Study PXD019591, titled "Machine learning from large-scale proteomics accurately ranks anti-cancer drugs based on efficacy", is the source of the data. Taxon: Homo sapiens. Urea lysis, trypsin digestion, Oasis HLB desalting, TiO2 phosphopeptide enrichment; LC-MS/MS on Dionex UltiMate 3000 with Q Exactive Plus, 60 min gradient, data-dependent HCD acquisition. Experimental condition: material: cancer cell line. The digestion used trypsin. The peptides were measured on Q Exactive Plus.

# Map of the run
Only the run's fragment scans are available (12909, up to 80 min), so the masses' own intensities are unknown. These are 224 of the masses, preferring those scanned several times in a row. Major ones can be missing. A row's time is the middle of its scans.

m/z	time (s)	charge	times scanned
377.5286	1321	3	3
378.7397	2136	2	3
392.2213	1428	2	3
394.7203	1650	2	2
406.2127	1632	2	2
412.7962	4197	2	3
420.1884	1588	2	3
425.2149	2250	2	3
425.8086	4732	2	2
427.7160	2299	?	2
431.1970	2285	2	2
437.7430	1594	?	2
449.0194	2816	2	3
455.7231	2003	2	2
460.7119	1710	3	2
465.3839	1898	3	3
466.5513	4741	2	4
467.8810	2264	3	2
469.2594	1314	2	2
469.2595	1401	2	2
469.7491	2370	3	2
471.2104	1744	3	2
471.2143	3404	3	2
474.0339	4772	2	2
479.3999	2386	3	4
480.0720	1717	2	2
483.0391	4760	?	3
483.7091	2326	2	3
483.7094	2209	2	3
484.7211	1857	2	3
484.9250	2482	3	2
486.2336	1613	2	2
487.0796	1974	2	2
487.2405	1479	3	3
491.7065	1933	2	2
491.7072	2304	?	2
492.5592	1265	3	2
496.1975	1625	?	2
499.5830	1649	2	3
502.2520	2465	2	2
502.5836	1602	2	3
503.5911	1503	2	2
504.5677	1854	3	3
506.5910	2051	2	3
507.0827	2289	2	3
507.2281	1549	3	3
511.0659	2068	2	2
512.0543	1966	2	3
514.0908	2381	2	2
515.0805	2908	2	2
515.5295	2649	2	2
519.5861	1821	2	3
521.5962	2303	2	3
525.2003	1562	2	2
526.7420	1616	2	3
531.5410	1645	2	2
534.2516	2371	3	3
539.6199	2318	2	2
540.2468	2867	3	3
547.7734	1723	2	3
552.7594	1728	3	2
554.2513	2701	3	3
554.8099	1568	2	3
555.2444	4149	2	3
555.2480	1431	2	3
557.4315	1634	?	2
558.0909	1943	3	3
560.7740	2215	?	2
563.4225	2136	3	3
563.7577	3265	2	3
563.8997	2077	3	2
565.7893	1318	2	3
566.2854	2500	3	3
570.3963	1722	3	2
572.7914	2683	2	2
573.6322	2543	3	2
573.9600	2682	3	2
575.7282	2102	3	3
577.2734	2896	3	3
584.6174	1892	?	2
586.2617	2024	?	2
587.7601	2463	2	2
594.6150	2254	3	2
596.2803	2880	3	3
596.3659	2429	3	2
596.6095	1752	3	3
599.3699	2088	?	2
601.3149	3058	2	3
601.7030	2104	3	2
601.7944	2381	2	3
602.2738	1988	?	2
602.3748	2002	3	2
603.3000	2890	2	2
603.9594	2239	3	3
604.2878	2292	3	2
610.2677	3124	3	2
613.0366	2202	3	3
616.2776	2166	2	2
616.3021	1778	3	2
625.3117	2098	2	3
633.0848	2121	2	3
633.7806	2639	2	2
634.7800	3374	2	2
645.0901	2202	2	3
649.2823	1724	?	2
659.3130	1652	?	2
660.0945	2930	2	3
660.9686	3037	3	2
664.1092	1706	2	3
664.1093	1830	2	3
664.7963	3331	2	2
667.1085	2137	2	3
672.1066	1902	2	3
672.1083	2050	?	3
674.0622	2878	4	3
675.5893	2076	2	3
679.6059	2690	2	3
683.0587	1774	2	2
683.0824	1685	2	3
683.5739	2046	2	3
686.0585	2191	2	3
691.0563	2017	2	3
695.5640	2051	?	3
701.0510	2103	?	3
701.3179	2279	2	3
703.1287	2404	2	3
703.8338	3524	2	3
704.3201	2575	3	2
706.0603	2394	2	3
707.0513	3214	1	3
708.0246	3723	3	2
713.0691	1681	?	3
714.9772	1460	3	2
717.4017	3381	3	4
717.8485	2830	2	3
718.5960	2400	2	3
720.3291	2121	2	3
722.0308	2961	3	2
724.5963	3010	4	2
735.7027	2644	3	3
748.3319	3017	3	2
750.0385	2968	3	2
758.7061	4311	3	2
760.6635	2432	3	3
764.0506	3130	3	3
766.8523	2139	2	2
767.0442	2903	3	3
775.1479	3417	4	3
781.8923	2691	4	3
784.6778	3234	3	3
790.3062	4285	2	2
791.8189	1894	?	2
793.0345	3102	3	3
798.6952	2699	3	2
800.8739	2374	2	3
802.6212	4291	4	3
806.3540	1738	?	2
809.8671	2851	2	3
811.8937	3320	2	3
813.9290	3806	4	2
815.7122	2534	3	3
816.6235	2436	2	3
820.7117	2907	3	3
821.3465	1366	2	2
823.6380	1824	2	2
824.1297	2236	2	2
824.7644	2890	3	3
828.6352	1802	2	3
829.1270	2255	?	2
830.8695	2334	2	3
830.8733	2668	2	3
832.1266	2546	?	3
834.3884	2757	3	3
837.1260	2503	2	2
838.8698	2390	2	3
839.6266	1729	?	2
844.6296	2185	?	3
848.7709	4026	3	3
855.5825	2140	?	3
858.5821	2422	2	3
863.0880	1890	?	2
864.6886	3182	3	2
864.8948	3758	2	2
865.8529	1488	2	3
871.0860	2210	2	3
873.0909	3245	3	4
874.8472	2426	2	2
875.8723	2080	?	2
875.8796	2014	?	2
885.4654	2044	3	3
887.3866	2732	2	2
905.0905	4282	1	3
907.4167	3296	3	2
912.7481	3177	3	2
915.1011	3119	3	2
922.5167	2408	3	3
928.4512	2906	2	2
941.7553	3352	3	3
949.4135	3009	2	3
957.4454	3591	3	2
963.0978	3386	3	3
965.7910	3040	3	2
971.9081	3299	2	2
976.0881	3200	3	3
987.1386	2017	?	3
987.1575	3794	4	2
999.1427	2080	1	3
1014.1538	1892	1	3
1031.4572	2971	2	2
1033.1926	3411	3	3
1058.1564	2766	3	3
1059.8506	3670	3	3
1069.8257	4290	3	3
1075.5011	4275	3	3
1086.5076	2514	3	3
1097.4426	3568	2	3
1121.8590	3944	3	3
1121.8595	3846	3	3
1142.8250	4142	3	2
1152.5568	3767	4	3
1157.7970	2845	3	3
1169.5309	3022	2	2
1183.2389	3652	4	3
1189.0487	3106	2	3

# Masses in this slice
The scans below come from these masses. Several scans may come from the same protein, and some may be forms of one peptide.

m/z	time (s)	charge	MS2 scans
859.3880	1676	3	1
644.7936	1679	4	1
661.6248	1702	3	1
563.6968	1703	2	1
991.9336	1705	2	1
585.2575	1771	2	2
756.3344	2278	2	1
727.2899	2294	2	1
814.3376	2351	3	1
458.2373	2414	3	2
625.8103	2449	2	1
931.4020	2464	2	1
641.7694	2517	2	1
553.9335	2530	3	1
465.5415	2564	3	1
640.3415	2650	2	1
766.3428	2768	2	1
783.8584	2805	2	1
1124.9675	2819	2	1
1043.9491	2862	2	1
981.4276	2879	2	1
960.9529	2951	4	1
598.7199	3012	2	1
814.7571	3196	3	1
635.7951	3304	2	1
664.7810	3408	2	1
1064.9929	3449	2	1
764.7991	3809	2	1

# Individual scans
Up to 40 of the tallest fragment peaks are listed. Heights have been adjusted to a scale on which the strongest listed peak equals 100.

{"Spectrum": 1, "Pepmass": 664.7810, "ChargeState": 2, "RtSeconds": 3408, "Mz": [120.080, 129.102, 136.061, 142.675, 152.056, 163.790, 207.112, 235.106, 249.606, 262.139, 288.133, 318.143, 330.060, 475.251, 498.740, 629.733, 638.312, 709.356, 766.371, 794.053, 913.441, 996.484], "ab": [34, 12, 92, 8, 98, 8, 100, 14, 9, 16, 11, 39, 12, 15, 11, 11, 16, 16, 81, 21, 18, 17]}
Identified fragments: 262.139 y2, 475.251 y5, 638.312 y6, 709.356 y7, 766.371 y8, 913.441 y9, 235.106 b2, 129.102 y1-18, 996.484 y10-98, 498.740 y10-98(2+), 318.143 b3-98, 207.112 a2, 120.080 imm(F)
Peptide: SFT(+79.97)FGAYGGVDK
Estimated probability: 0.98
Could also be: none
From: Isoform 4 of Rap1 GTPase-activating protein 1 (RAP1GAP, P47736-4)

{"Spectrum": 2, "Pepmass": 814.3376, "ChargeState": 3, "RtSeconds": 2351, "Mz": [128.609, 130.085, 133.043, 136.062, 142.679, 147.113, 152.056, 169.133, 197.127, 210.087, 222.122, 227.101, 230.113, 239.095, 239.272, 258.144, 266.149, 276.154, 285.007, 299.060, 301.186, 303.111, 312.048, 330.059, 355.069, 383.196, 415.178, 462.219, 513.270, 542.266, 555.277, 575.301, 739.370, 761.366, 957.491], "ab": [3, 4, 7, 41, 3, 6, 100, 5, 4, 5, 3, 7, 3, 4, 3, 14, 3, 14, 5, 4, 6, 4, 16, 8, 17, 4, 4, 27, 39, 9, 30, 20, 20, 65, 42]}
Identified fragments: 147.113 y1, 276.154 y2, 462.219 y4, 575.301 y5, 761.366 y7, 957.491 y9, 130.085 y1-17, 258.144 y2-18, 230.113 int. AGT, 303.111 int. C(+57.02)AA, 133.043 imm(C(cam))
Peptide: EM(+15.99)EHNTVC(+57.02)AAGTS(+79.97)PVGEIGEEK
Estimated probability: 0.70
Could also be: EM(+15.99)EHNT(+79.97)VC(+57.02)AAGTSPVGEIGEEK, 0.10; EM(+15.99)EHNTVC(+57.02)AAGT(+79.97)SPVGEIGEEK, 0.05
The site of the modification is ambiguous.
From: Protein SON (SON, P18583)

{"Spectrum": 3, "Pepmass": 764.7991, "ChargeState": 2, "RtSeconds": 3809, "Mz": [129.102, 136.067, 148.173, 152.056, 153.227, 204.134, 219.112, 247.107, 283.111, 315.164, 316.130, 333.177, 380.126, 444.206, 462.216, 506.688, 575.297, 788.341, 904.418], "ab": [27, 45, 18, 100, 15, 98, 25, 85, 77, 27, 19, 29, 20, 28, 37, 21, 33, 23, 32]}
Identified fragments: 204.134 y2, 333.177 y3, 462.216 y4, 575.297 y5, 904.418 y8, 129.102 y1-18, 315.164 y3-18, 444.206 y4-18, 247.107 b2-64, 380.126 b3-98, 283.111 a2
Peptide: M(+15.99)YS(+79.97)FDDVLEEGK
Estimated probability: 0.98
Could also be: none
From: LIM domain only protein 7 (LMO7, Q8WWI1)

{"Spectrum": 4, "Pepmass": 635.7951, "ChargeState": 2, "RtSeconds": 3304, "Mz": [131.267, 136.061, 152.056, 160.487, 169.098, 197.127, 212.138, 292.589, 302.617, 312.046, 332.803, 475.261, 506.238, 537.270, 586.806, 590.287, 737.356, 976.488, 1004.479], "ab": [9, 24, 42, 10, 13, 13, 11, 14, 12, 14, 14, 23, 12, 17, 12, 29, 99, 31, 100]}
Identified fragments: 475.261 y4, 590.287 y5, 737.356 y6, 197.127 b2, 976.488 y9-98, 537.270 y10-98(2+), 586.806 precursor-98(2+)
Peptide: VPS(+79.97)GIFDVNSR
Estimated probability: 0.99
Could also be: none
From: DENN domain-containing protein 4C (DENND4C, Q5VZ89)

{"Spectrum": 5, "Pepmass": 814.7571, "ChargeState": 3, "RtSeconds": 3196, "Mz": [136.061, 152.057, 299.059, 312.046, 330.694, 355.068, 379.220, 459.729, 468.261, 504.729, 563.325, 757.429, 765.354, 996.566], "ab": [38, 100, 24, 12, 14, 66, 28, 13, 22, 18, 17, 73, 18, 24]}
Identified fragments: 563.325 y5, 330.694 y6(2+), 757.429 y7, 379.220 y7(2+), 996.566 y10, 504.729 b9(2+)
Peptide: S(+79.97)PTPPPTLHLVPEPAAPPPPPPR
Estimated probability: 0.45
Could also be: SPT(+79.97)PPPTLHLVPEPAAPPPPPPR, 0.10; something else, 0.45
The site of the modification is ambiguous.
From: BRD4-interacting chromatin-remodeling complex-associated protein (BICRA, Q9NZM4), if the peptide is right

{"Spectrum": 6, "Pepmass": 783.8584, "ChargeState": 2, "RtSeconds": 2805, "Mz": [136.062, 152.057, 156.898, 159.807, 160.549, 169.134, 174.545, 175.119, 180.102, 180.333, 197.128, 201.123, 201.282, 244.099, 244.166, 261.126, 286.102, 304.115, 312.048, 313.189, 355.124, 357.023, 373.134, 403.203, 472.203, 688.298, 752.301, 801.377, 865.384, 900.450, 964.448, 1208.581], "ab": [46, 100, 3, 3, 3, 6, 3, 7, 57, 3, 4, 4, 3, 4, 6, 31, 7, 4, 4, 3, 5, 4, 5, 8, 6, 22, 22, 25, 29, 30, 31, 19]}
Identified fragments: -
Peptide: unassigned

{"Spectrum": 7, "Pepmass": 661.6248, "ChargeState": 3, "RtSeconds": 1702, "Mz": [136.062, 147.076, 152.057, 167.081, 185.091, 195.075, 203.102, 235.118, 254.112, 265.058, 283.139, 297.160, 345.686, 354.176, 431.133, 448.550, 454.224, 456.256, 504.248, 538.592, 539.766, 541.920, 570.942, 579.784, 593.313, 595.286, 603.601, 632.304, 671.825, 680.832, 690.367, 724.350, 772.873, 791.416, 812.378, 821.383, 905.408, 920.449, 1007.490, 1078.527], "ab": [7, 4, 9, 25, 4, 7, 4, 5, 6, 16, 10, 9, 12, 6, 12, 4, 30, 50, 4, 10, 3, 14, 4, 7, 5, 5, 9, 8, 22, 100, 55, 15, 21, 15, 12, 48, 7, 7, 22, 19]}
Identified fragments: 203.102 y2, 456.256 y4, 593.313 y5, 297.160 y5(2+), 690.367 y6, 345.686 y6(2+), 791.416 y7, 920.449 y8, 1007.490 y9, 504.248 y9(2+), 1078.527 y10, 539.766 y10(2+), 632.304 y12(2+), 680.832 y13(2+), 724.350 y14(2+), 772.873 y15(2+), 185.091 y2-18, 595.286 y11-17(2+), 671.825 y13-18(2+), 254.112 b3-98, 235.118 int. PH, 265.058 int. S(+79.97)P, 283.139 int. PGQ, 354.176 int. PGQA
Peptide: SS(+79.97)PSPSPGQASETPHPRPS
Estimated probability: 0.65
Could also be: SSPS(+79.97)PSPGQASETPHPRPS, 0.25; S(+79.97)SPSPSPGQASETPHPRPS, 0.10
The site of the modification is ambiguous.
From: Sulfotransferase 2B1 (SULT2B1, O00204)

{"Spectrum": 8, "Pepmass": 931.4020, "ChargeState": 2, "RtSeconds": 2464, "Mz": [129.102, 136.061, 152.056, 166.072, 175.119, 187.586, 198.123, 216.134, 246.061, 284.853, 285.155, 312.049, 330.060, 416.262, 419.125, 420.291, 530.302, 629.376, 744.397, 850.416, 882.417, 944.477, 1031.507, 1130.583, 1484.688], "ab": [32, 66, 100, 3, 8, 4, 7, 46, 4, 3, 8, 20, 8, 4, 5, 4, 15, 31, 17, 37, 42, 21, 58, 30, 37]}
Identified fragments: 175.119 y1, 530.302 y4, 629.376 y5, 744.397 y6, 944.477 y8, 1031.507 y9, 1130.583 y10, 216.134 b2, 198.123 b2-18, 285.155 b3-98, 882.417 precursor-98(2+)
Peptide: SKS(+79.97)M(+15.99)SDVSAEDVQNLR
Estimated probability: 0.60
Could also be: SKSM(+15.99)S(+79.97)DVSAEDVQNLR, 0.30; S(+79.97)KSM(+15.99)SDVSAEDVQNLR, 0.05
The site of the modification is ambiguous.
From: LIM domain only protein 7 (LMO7, Q8WWI1)

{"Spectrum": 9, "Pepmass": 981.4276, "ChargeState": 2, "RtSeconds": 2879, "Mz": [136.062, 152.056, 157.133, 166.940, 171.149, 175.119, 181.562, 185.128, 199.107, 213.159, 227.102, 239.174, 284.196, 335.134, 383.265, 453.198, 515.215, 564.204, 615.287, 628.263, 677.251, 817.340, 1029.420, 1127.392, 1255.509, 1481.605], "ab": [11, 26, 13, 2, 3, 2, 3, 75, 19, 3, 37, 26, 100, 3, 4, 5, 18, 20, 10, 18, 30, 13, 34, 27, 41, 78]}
Identified fragments: 175.119 y1, 1127.392 y9, 564.204 y9(2+), 677.251 y11(2+), 185.128 b2, 284.196 b3, 383.265 b4, 615.287 y5-98, 817.340 y7-98, 1029.420 y9-98, 515.215 y9-98(2+), 1255.509 y11-98, 628.263 y11-98(2+), 1481.605 y13-98, 157.133 a2, 199.107 int. PE-28, 213.159 int. LV, 227.102 int. PE, 453.198 int. PEPE
Peptide: ALVVPEPEPDSDS(+79.97)NQER
Estimated probability: 0.90
Could also be: ALVVPEPEPDS(+79.97)DSNQER, 0.05
The site of the modification is ambiguous.
From: E3 ubiquitin-protein ligase BRE1A (RNF20, Q5VTR2)

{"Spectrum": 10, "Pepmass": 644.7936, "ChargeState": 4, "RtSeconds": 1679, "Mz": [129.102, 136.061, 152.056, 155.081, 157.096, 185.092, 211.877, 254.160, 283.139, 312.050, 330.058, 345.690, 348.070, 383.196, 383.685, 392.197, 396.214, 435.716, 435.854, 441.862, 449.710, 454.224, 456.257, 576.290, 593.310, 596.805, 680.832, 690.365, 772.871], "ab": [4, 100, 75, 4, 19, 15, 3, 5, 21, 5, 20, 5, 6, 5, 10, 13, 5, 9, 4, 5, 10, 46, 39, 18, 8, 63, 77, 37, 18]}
Identified fragments: 456.257 y4, 593.310 y5, 690.365 y6, 345.690 y6(2+), 396.214 y7(2+), 680.832 y13(2+), 454.224 y13(3+), 772.871 y15(2+), 383.196 b3, 185.092 y2-18, 576.290 b5-18, 155.081 int. PG, 254.160 int. PR, 283.139 int. PGQ
Peptide: EPRPNSS(+79.97)PSPSPGQASETPHPRPS
Estimated probability: 0.40
Could also be: EPRPNSSPS(+79.97)PSPGQASETPHPRPS, 0.35; EPRPNS(+79.97)SPSPSPGQASETPHPRPS, 0.10; something else, 0.15
The site of the modification is ambiguous.
From: Sulfotransferase 2B1 (SULT2B1, O00204)

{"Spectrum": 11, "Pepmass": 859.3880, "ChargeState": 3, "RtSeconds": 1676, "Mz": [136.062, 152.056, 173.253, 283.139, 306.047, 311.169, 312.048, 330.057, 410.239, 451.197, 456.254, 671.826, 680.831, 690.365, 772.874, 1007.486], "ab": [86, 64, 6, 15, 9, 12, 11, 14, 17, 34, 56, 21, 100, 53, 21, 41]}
Identified fragments: 456.254 y4, 690.365 y6, 1007.486 y9, 680.831 y13(2+), 772.874 y15(2+), 671.826 y13-18(2+), 283.139 int. PGQ
Peptide: EPRPNSSPS(+79.97)PSPGQASETPHPRPS
Estimated probability: 0.25
Could also be: EPRPNSS(+79.97)PSPSPGQASETPHPRPS, 0.25; EPRPNS(+79.97)SPSPSPGQASETPHPRPS, 0.05; something else, 0.45
The site of the modification is ambiguous.
From: Sulfotransferase 2B1 (SULT2B1, O00204), if the peptide is right

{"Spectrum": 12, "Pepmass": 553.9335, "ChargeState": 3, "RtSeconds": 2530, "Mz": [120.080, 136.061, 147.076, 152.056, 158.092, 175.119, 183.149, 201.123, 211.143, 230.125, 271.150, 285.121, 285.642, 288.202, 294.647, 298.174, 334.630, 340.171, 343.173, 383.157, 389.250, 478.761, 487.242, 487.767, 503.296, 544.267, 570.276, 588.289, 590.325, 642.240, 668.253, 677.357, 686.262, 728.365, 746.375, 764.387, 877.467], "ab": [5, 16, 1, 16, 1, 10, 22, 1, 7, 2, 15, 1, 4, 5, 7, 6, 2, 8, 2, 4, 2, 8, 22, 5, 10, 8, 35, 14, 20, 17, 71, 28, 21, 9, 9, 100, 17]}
Identified fragments: 175.119 y1, 288.202 y2, 389.250 y3, 503.296 y4, 590.325 y5, 677.357 y6, 764.387 y7, 877.467 y8, 487.767 y9(2+), 271.150 b2, 686.262 b5, 158.092 y1-17, 746.375 y7-18, 478.761 y9-18(2+), 340.171 b3-98, 487.242 b4-98, 588.289 b5-98, 668.253 b5-18, 294.647 b5-98(2+), 334.630 b5-18(2+), 343.173 b6-98(2+), 383.157 b6-18(2+), 183.149 int. PL-28, 201.123 int. LS, 211.143 int. PL, 298.174 int. PLS, 120.080 imm(F)
Peptide: RNS(+79.97)FTPLSSSNTIR
Estimated probability: 0.99
Could also be: none
From: 6-phosphofructo-2-kinase/fructose-2,6-bisphosphatase 2 (PFKFB2, O60825)

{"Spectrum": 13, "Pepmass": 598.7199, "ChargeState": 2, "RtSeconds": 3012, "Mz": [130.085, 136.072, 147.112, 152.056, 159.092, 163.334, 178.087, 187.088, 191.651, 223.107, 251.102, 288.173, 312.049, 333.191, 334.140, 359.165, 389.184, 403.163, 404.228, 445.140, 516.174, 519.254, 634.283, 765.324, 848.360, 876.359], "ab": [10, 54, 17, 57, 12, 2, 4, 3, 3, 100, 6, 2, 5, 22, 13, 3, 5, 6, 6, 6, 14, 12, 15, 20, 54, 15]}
Identified fragments: 147.112 y1, 333.191 y2, 404.228 y3, 519.254 y4, 634.283 y5, 765.324 y6, 251.102 b2, 130.085 y1-17, 848.360 y7-98, 334.140 b3-98, 223.107 a2, 159.092 imm(W)
Peptide: SYT(+79.97)MDDAWK
Estimated probability: 0.99
Could also be: none
From: LIM domain only protein 7 (LMO7, Q8WWI1)

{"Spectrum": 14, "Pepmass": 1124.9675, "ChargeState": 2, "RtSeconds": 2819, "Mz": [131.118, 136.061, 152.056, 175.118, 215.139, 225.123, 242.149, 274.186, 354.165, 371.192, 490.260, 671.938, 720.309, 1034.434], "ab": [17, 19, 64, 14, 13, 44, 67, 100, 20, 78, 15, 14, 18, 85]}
Identified fragments: 175.118 y1, 274.186 y2, 490.260 y4, 720.309 y6, 242.149 b2, 371.192 b3, 1034.434 y10-98, 225.123 b2-17, 354.165 b3-17
Peptide: LQELESC(+57.02)SGLGS(+79.97)TSDDTDVR
Estimated probability: 0.50
Could also be: LQELESC(+57.02)SGLGSTS(+79.97)DDTDVR, 0.30; LQELESC(+57.02)SGLGST(+79.97)SDDTDVR, 0.10
The site of the modification is ambiguous.
From: GTPase-activating protein and VPS9 domain-containing protein 1 (GAPVD1, Q14C86)

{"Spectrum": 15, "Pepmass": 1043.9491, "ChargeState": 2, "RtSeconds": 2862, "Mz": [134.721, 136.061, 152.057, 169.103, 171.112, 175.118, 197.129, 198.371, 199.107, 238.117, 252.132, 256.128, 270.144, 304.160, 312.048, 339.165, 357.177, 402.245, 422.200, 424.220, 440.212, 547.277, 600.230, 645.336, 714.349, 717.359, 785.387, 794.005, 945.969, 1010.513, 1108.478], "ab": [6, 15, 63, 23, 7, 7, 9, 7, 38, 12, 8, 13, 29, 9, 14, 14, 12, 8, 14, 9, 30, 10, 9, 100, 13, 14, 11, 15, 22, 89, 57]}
Identified fragments: 175.118 y1, 304.160 y2, 645.336 y5, 1108.478 y9, 199.107 b2, 270.144 b3, 357.177 b4, 785.387 y7-98, 1010.513 y9-98, 252.132 b3-18, 339.165 b4-18, 440.212 b5-18, 171.112 a2, 197.129 int. PV, 238.117 int. PAS-18, 256.128 int. PAS
Peptide: TPASTPVS(+79.97)GTPQAS(+79.97)PMIER
Estimated probability: 0.45
Could also be: TPAST(+79.97)PVSGTPQAS(+79.97)PMIER, 0.35; TPASTPVSGT(+79.97)PQAS(+79.97)PMIER, 0.10; TPAS(+79.97)TPVSGTPQAS(+79.97)PMIER, 0.05
The site of the modification is ambiguous.
From: BAR/IMD domain-containing adapter protein 2-like 1 (BAIAP2L1, Q9UHR4)

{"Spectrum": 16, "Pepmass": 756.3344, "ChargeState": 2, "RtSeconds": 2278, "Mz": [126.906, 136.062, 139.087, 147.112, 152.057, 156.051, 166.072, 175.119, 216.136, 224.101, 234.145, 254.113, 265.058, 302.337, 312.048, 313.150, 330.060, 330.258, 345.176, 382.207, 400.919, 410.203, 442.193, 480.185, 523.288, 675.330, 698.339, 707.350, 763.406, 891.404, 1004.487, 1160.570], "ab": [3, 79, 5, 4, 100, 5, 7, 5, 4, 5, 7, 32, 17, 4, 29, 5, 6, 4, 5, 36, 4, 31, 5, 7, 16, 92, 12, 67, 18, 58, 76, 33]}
Identified fragments: 147.112 y1, 234.145 y2, 675.330 y6, 891.404 y8, 1004.487 y9, 1160.570 y11, 265.058 b2, 216.136 y2-18, 345.176 y3-18, 254.113 b3-98, 410.203 b5-98, 523.288 b6-98, 707.350 precursor-98(2+), 313.150 int. PSQ, 442.193 int. EPSQ
Peptide: S(+79.97)PSGVLSEPSQESK
Estimated probability: 0.99
Could also be: none
From: Isoform 3 of Formin-1 (FMN1, Q68DA7-3)

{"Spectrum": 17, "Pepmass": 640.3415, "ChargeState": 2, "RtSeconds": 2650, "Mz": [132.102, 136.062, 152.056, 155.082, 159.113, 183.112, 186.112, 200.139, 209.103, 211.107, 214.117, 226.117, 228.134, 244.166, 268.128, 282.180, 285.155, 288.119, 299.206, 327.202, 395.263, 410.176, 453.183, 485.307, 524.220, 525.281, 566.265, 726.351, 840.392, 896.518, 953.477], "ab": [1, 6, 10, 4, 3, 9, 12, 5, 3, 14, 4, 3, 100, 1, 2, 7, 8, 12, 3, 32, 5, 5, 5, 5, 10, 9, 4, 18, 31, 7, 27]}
Identified fragments: 840.392 y6, 953.477 y7, 327.202 b3, 299.206 a3
Peptide: VLNLT(+79.97)ERQVK
Estimated probability: 0.60
Could also be: something else, 0.40
From: Homeobox protein Hox-C9 (HOXC9, P31274), if the peptide is right

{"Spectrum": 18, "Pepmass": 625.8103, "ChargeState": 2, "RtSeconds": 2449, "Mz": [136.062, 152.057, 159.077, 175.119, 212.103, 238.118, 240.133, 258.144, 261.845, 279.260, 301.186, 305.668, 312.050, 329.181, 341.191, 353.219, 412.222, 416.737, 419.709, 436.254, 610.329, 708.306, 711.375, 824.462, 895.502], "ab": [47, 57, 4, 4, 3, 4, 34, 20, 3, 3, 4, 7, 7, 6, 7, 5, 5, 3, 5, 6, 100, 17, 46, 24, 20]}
Identified fragments: 175.119 y1, 708.306 y6, 159.077 b2, 258.144 b3, 329.181 b4, 341.191 y3-98, 610.329 y6-98, 305.668 y6-98(2+), 711.375 y7-98, 824.462 y8-98, 895.502 y9-98, 240.133 b3-18, 301.186 a4
Peptide: ASVALTPTAPS(+79.97)R
Estimated probability: 0.90
Could also be: ASVALTPT(+79.97)APSR, 0.05
The site of the modification is ambiguous.
From: Protein ITPRID2 (ITPRID2, P28290)

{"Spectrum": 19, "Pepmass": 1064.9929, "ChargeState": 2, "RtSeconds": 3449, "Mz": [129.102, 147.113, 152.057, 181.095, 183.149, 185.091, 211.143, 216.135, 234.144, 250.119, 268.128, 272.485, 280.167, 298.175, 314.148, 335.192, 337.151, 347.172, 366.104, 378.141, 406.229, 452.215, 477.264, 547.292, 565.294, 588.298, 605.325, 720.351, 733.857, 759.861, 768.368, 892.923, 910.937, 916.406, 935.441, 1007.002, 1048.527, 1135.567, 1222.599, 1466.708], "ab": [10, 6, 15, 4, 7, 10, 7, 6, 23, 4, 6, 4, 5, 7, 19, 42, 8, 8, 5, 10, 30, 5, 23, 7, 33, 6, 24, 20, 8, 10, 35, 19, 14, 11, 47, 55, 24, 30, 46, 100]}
Identified fragments: 147.113 y1, 234.144 y2, 335.192 y3, 406.229 y4, 477.264 y5, 605.325 y6, 720.351 y7, 935.441 y9, 1048.527 y10, 1135.567 y11, 1222.599 y12, 1466.708 y14, 733.857 y14(2+), 916.406 y17(2+), 211.143 b2, 298.175 b3, 129.102 y1-18, 216.135 y2-18, 588.298 y6-17, 768.368 y15-98(2+), 910.937 y18-98(2+), 280.167 b3-18, 565.294 b6-98, 183.149 a2, 185.091 int. PS, 366.104 int. PTS(+79.97)
Peptide: LPSPTS(+79.97)PFSSLSQDQAATSK
Estimated probability: 0.90
Could also be: none
From: LIM domain only protein 7 (LMO7, Q8WWI1)

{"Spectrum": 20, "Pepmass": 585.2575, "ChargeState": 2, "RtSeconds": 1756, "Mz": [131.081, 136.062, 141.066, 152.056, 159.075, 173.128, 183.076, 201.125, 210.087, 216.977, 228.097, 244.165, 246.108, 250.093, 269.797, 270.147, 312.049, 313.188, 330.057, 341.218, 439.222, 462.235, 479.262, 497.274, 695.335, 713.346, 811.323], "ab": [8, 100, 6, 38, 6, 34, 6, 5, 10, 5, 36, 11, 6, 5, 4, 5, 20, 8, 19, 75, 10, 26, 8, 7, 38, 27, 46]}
Identified fragments: 244.165 y2, 341.218 y3, 811.323 y7, 159.075 b2, 246.108 b3, 497.274 y5-98, 713.346 y7-98, 141.066 b2-18, 228.097 b3-18, 131.081 a2, 173.128 int. SL-28, 201.125 int. SL
Peptide: ASSLSESS(+79.97)PPK
Estimated probability: 0.65
Could also be: ASSLSES(+79.97)SPPK, 0.25
The site of the modification is ambiguous.
From: LIM domain and actin-binding protein 1 (LIMA1, Q9UHB6)

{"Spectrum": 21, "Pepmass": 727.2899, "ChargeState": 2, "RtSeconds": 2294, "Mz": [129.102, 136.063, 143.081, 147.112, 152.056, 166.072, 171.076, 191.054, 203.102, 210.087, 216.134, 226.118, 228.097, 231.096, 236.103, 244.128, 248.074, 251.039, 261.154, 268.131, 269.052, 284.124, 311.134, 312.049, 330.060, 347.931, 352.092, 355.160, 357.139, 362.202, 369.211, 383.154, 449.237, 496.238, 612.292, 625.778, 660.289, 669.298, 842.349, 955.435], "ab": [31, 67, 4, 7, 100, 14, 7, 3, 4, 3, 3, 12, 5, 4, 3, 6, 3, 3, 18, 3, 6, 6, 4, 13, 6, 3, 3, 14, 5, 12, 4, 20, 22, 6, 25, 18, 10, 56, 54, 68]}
Identified fragments: 147.112 y1, 261.154 y2, 362.202 y3, 449.237 y4, 612.292 y5, 842.349 y7, 955.435 y8, 269.052 b2, 129.102 y1-18, 244.128 y2-17, 355.160 y6-18(2+), 171.076 b2-98, 251.039 b2-18, 352.092 b3-18
Peptide: ST(+79.97)TELDDYSTNK
Estimated probability: 0.50
Could also be: S(+79.97)TTELDDYSTNK, 0.45
The site of the modification is ambiguous.
From: LIM domain only protein 7 (LMO7, Q8WWI1)

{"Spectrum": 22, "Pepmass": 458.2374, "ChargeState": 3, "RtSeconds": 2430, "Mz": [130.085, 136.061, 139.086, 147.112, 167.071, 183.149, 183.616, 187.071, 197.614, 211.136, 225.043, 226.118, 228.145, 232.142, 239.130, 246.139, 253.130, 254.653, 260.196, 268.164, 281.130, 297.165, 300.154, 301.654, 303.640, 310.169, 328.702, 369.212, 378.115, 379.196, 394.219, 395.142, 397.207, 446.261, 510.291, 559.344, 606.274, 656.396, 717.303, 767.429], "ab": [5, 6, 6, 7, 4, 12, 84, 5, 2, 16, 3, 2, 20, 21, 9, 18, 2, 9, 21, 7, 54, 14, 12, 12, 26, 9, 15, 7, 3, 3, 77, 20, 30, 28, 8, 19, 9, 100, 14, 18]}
Identified fragments: 147.112 y1, 260.196 y2, 446.261 y4, 559.344 y5, 656.396 y6, 328.702 y6(2+), 228.145 b2, 395.142 b3, 717.303 b6, 130.085 y1-17, 767.429 y7-17, 297.165 b3-98, 378.115 b3-17, 394.219 b4-98, 197.614 b4-98(2+), 246.139 b5-98(2+), 310.169 b6-98(2+), 187.071 int. GE, 226.118 int. PQ, 268.164 int. PLG, 300.154 int. LGE, 397.207 int. PLGE, 510.291 int. PLGEL
Peptide: ARS(+79.97)PPQPLGELK
Estimated probability: 0.99
Could also be: none
From: Uncharacterized protein MISP3 (MISP3, Q96FF7)

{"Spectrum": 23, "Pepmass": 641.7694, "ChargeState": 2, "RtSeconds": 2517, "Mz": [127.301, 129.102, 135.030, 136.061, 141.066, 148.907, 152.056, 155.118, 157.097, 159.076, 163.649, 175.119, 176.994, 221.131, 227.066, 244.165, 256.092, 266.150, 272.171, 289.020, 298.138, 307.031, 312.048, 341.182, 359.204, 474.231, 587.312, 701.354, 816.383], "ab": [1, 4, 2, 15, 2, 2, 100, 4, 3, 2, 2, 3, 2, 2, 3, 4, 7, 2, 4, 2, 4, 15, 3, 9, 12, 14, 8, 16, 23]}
Identified fragments: 175.119 y1, 272.171 y2, 359.204 y3, 474.231 y4, 587.312 y5, 701.354 y6, 816.383 y7, 256.092 b3-98, 159.076 a2
Peptide: GES(+79.97)LDNLDSPR
Estimated probability: 0.99
Could also be: none
From: LIM domain only protein 7 (LMO7, Q8WWI1)

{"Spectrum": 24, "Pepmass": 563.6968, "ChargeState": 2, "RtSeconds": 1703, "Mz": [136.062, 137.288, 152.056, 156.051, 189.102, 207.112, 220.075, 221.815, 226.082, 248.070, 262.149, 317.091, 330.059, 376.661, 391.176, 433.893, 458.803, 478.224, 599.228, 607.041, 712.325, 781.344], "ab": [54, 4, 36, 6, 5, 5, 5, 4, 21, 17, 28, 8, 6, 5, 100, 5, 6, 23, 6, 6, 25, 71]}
Identified fragments: 262.149 y2, 478.224 y4, 712.325 y6, 248.070 b2, 781.344 y7-98, 391.176 y7-98(2+), 317.091 b3-98, 220.075 a2
Peptide: SC(+57.02)S(+79.97)FSSESR
Estimated probability: 0.99
Could also be: none
From: DENN domain-containing protein 4C (DENND4C, Q5VZ89)

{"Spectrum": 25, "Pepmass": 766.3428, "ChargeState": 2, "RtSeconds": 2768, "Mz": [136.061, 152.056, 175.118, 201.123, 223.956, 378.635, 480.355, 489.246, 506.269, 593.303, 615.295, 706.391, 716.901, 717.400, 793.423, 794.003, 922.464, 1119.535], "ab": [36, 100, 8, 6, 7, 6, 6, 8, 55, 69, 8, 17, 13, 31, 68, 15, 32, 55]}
Identified fragments: 175.118 y1, 506.269 y4, 593.303 y5, 706.391 y6, 793.423 y7, 922.464 y8, 489.246 y4-17, 1119.535 y11-98, 201.123 int. SL
Peptide: VSQGS(+79.97)AESLSPSFR
Estimated probability: 0.98
Could also be: none
From: Inactive tyrosine-protein kinase PRAG1 (PRAG1, Q86YV5)

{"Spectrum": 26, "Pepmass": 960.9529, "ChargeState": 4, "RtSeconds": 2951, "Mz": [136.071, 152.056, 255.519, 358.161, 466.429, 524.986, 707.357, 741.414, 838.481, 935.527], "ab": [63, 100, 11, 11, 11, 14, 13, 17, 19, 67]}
Identified fragments: 741.414 y7, 838.481 y8, 935.527 y9, 358.161 b3, 707.357 b13-18(2+)
Peptide: LEDVSKPPAYAYPATPSSHPTS(+79.97)PPPAS(+79.97)PPPTPGITR
Estimated probability: 0.10
Could also be: LEDVS(+79.97)KPPAYAYPATPSSHPTSPPPAS(+79.97)PPPTPGITR, 0.10; LEDVSKPPAYAYPAT(+79.97)PSSHPTSPPPAS(+79.97)PPPTPGITR, 0.05; something else, 0.75
The site of the modification is ambiguous.
From: Trinucleotide repeat-containing gene 18 protein (TNRC18, O15417), if the peptide is right

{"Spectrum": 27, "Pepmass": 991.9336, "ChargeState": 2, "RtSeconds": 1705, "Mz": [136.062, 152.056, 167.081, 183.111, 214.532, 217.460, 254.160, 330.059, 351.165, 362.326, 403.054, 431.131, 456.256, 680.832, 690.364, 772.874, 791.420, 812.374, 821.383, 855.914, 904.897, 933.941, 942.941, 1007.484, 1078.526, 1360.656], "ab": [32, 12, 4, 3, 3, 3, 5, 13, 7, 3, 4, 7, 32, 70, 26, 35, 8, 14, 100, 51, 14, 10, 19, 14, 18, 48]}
Identified fragments: 456.256 y4, 690.364 y6, 791.420 y7, 1007.484 y9, 1078.526 y10, 1360.656 y13, 680.832 y13(2+), 772.874 y15(2+), 904.897 y17(2+), 855.914 y17-98(2+), 942.941 precursor-98(2+), 254.160 int. PR
Peptide: SSPS(+79.97)PSPGQASETPHPRPS
Estimated probability: 0.80
Could also be: SSPSPS(+79.97)PGQASETPHPRPS, 0.05
The site of the modification is ambiguous.
From: Sulfotransferase 2B1 (SULT2B1, O00204)

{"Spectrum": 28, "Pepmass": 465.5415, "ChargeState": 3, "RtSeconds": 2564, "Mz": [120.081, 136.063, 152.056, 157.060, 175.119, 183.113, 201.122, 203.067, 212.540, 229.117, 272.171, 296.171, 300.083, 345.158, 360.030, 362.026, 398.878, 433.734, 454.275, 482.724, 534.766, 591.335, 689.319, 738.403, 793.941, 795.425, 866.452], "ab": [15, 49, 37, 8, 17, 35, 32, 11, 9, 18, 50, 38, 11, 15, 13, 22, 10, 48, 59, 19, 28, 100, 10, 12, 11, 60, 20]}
Identified fragments: 175.119 y1, 272.171 y2, 689.319 y5, 345.158 y5(2+), 482.724 y8(2+), 229.117 b2, 454.275 y4-98, 591.335 y5-98, 296.171 y5-98(2+), 738.403 y6-98, 795.425 y7-98, 866.452 y8-98, 433.734 y8-98(2+), 534.766 y10-98(2+), 201.122 a2, 203.067 int. DS, 120.081 imm(F)
Peptide: LDSDAGFHS(+79.97)LPR
Estimated probability: 0.99
Could also be: none
From: NHS-like protein 1 (NHSL1, Q5SYE7)

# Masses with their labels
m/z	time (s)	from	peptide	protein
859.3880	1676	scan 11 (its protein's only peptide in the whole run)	EPRPNSSPS(+79.97)PSPGQASETPHPRPS (only a guess)	SULT2B1, if the peptide is right (rests on one peptide)
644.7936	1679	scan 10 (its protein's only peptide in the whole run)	EPRPNSS(+79.97)PSPSPGQASETPHPRPS (site uncertain)	SULT2B1 (rests on one peptide)
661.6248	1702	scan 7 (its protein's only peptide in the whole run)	SS(+79.97)PSPSPGQASETPHPRPS (site uncertain)	SULT2B1 (rests on one peptide)
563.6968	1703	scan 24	SC(+57.02)S(+79.97)FSSESR	DENND4C
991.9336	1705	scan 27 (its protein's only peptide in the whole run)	SSPS(+79.97)PSPGQASETPHPRPS (site uncertain)	SULT2B1 (rests on one peptide)
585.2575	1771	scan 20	ASSLSESS(+79.97)PPK (site uncertain)	LIMA1
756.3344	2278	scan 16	S(+79.97)PSGVLSEPSQESK	FMN1
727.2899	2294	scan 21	ST(+79.97)TELDDYSTNK (site uncertain)	LMO7
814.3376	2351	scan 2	EM(+15.99)EHNTVC(+57.02)AAGTS(+79.97)PVGEIGEEK (site uncertain)	SON
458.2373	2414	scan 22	ARS(+79.97)PPQPLGELK	MISP3
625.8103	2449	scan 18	ASVALTPTAPS(+79.97)R (site uncertain)	ITPRID2
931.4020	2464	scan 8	SKS(+79.97)M(+15.99)SDVSAEDVQNLR (site uncertain)	LMO7
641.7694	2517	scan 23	GES(+79.97)LDNLDSPR	LMO7
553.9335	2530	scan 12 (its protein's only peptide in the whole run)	RNS(+79.97)FTPLSSSNTIR	PFKFB2 (rests on one peptide)
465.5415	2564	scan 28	LDSDAGFHS(+79.97)LPR	NHSL1
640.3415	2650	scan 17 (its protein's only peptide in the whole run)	VLNLT(+79.97)ERQVK (uncertain)	HOXC9, if the peptide is right (rests on one peptide)
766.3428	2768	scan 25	VSQGS(+79.97)AESLSPSFR	PRAG1
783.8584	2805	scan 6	unassigned	-
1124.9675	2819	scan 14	LQELESC(+57.02)SGLGS(+79.97)TSDDTDVR (site uncertain)	GAPVD1
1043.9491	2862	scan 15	TPASTPVS(+79.97)GTPQAS(+79.97)PMIER (site uncertain)	BAIAP2L1
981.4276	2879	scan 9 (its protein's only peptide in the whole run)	ALVVPEPEPDSDS(+79.97)NQER (site uncertain)	RNF20 (rests on one peptide)
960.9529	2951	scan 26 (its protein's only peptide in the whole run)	LEDVSKPPAYAYPATPSSHPTS(+79.97)PPPAS(+79.97)PPPTPGITR (only a guess)	TNRC18, if the peptide is right (rests on one peptide)
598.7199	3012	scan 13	SYT(+79.97)MDDAWK	LMO7
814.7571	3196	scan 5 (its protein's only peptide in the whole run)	S(+79.97)PTPPPTLHLVPEPAAPPPPPPR (only a guess)	BICRA, if the peptide is right (rests on one peptide)
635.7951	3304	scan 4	VPS(+79.97)GIFDVNSR	DENND4C
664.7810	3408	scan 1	SFT(+79.97)FGAYGGVDK	RAP1GAP
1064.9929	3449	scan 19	LPSPTS(+79.97)PFSSLSQDQAATSK	LMO7
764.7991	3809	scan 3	M(+15.99)YS(+79.97)FDDVLEEGK	LMO7

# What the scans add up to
- Scans 3, 8, 13, 19, 21 and 23: 6 peptides of LIM domain only protein 7 (LMO7, Q8WWI1). These scans cover residues 702-717, 803-814, 930-938, 986-1005, 1423-1434 and 1508-1518 of its 1683 residues.
- Scans 4 and 24: 2 peptides of DENN domain-containing protein 4C (DENND4C, Q5VZ89). These scans cover residues 987-997 and 1044-1052 of its 1909 residues.
- Scans 7, 10 and 27: 2 peptides of Sulfotransferase 2B1 (SULT2B1, O00204). These scans cover residues 342-365 of its 365 residues. Scan 11 may belong here too.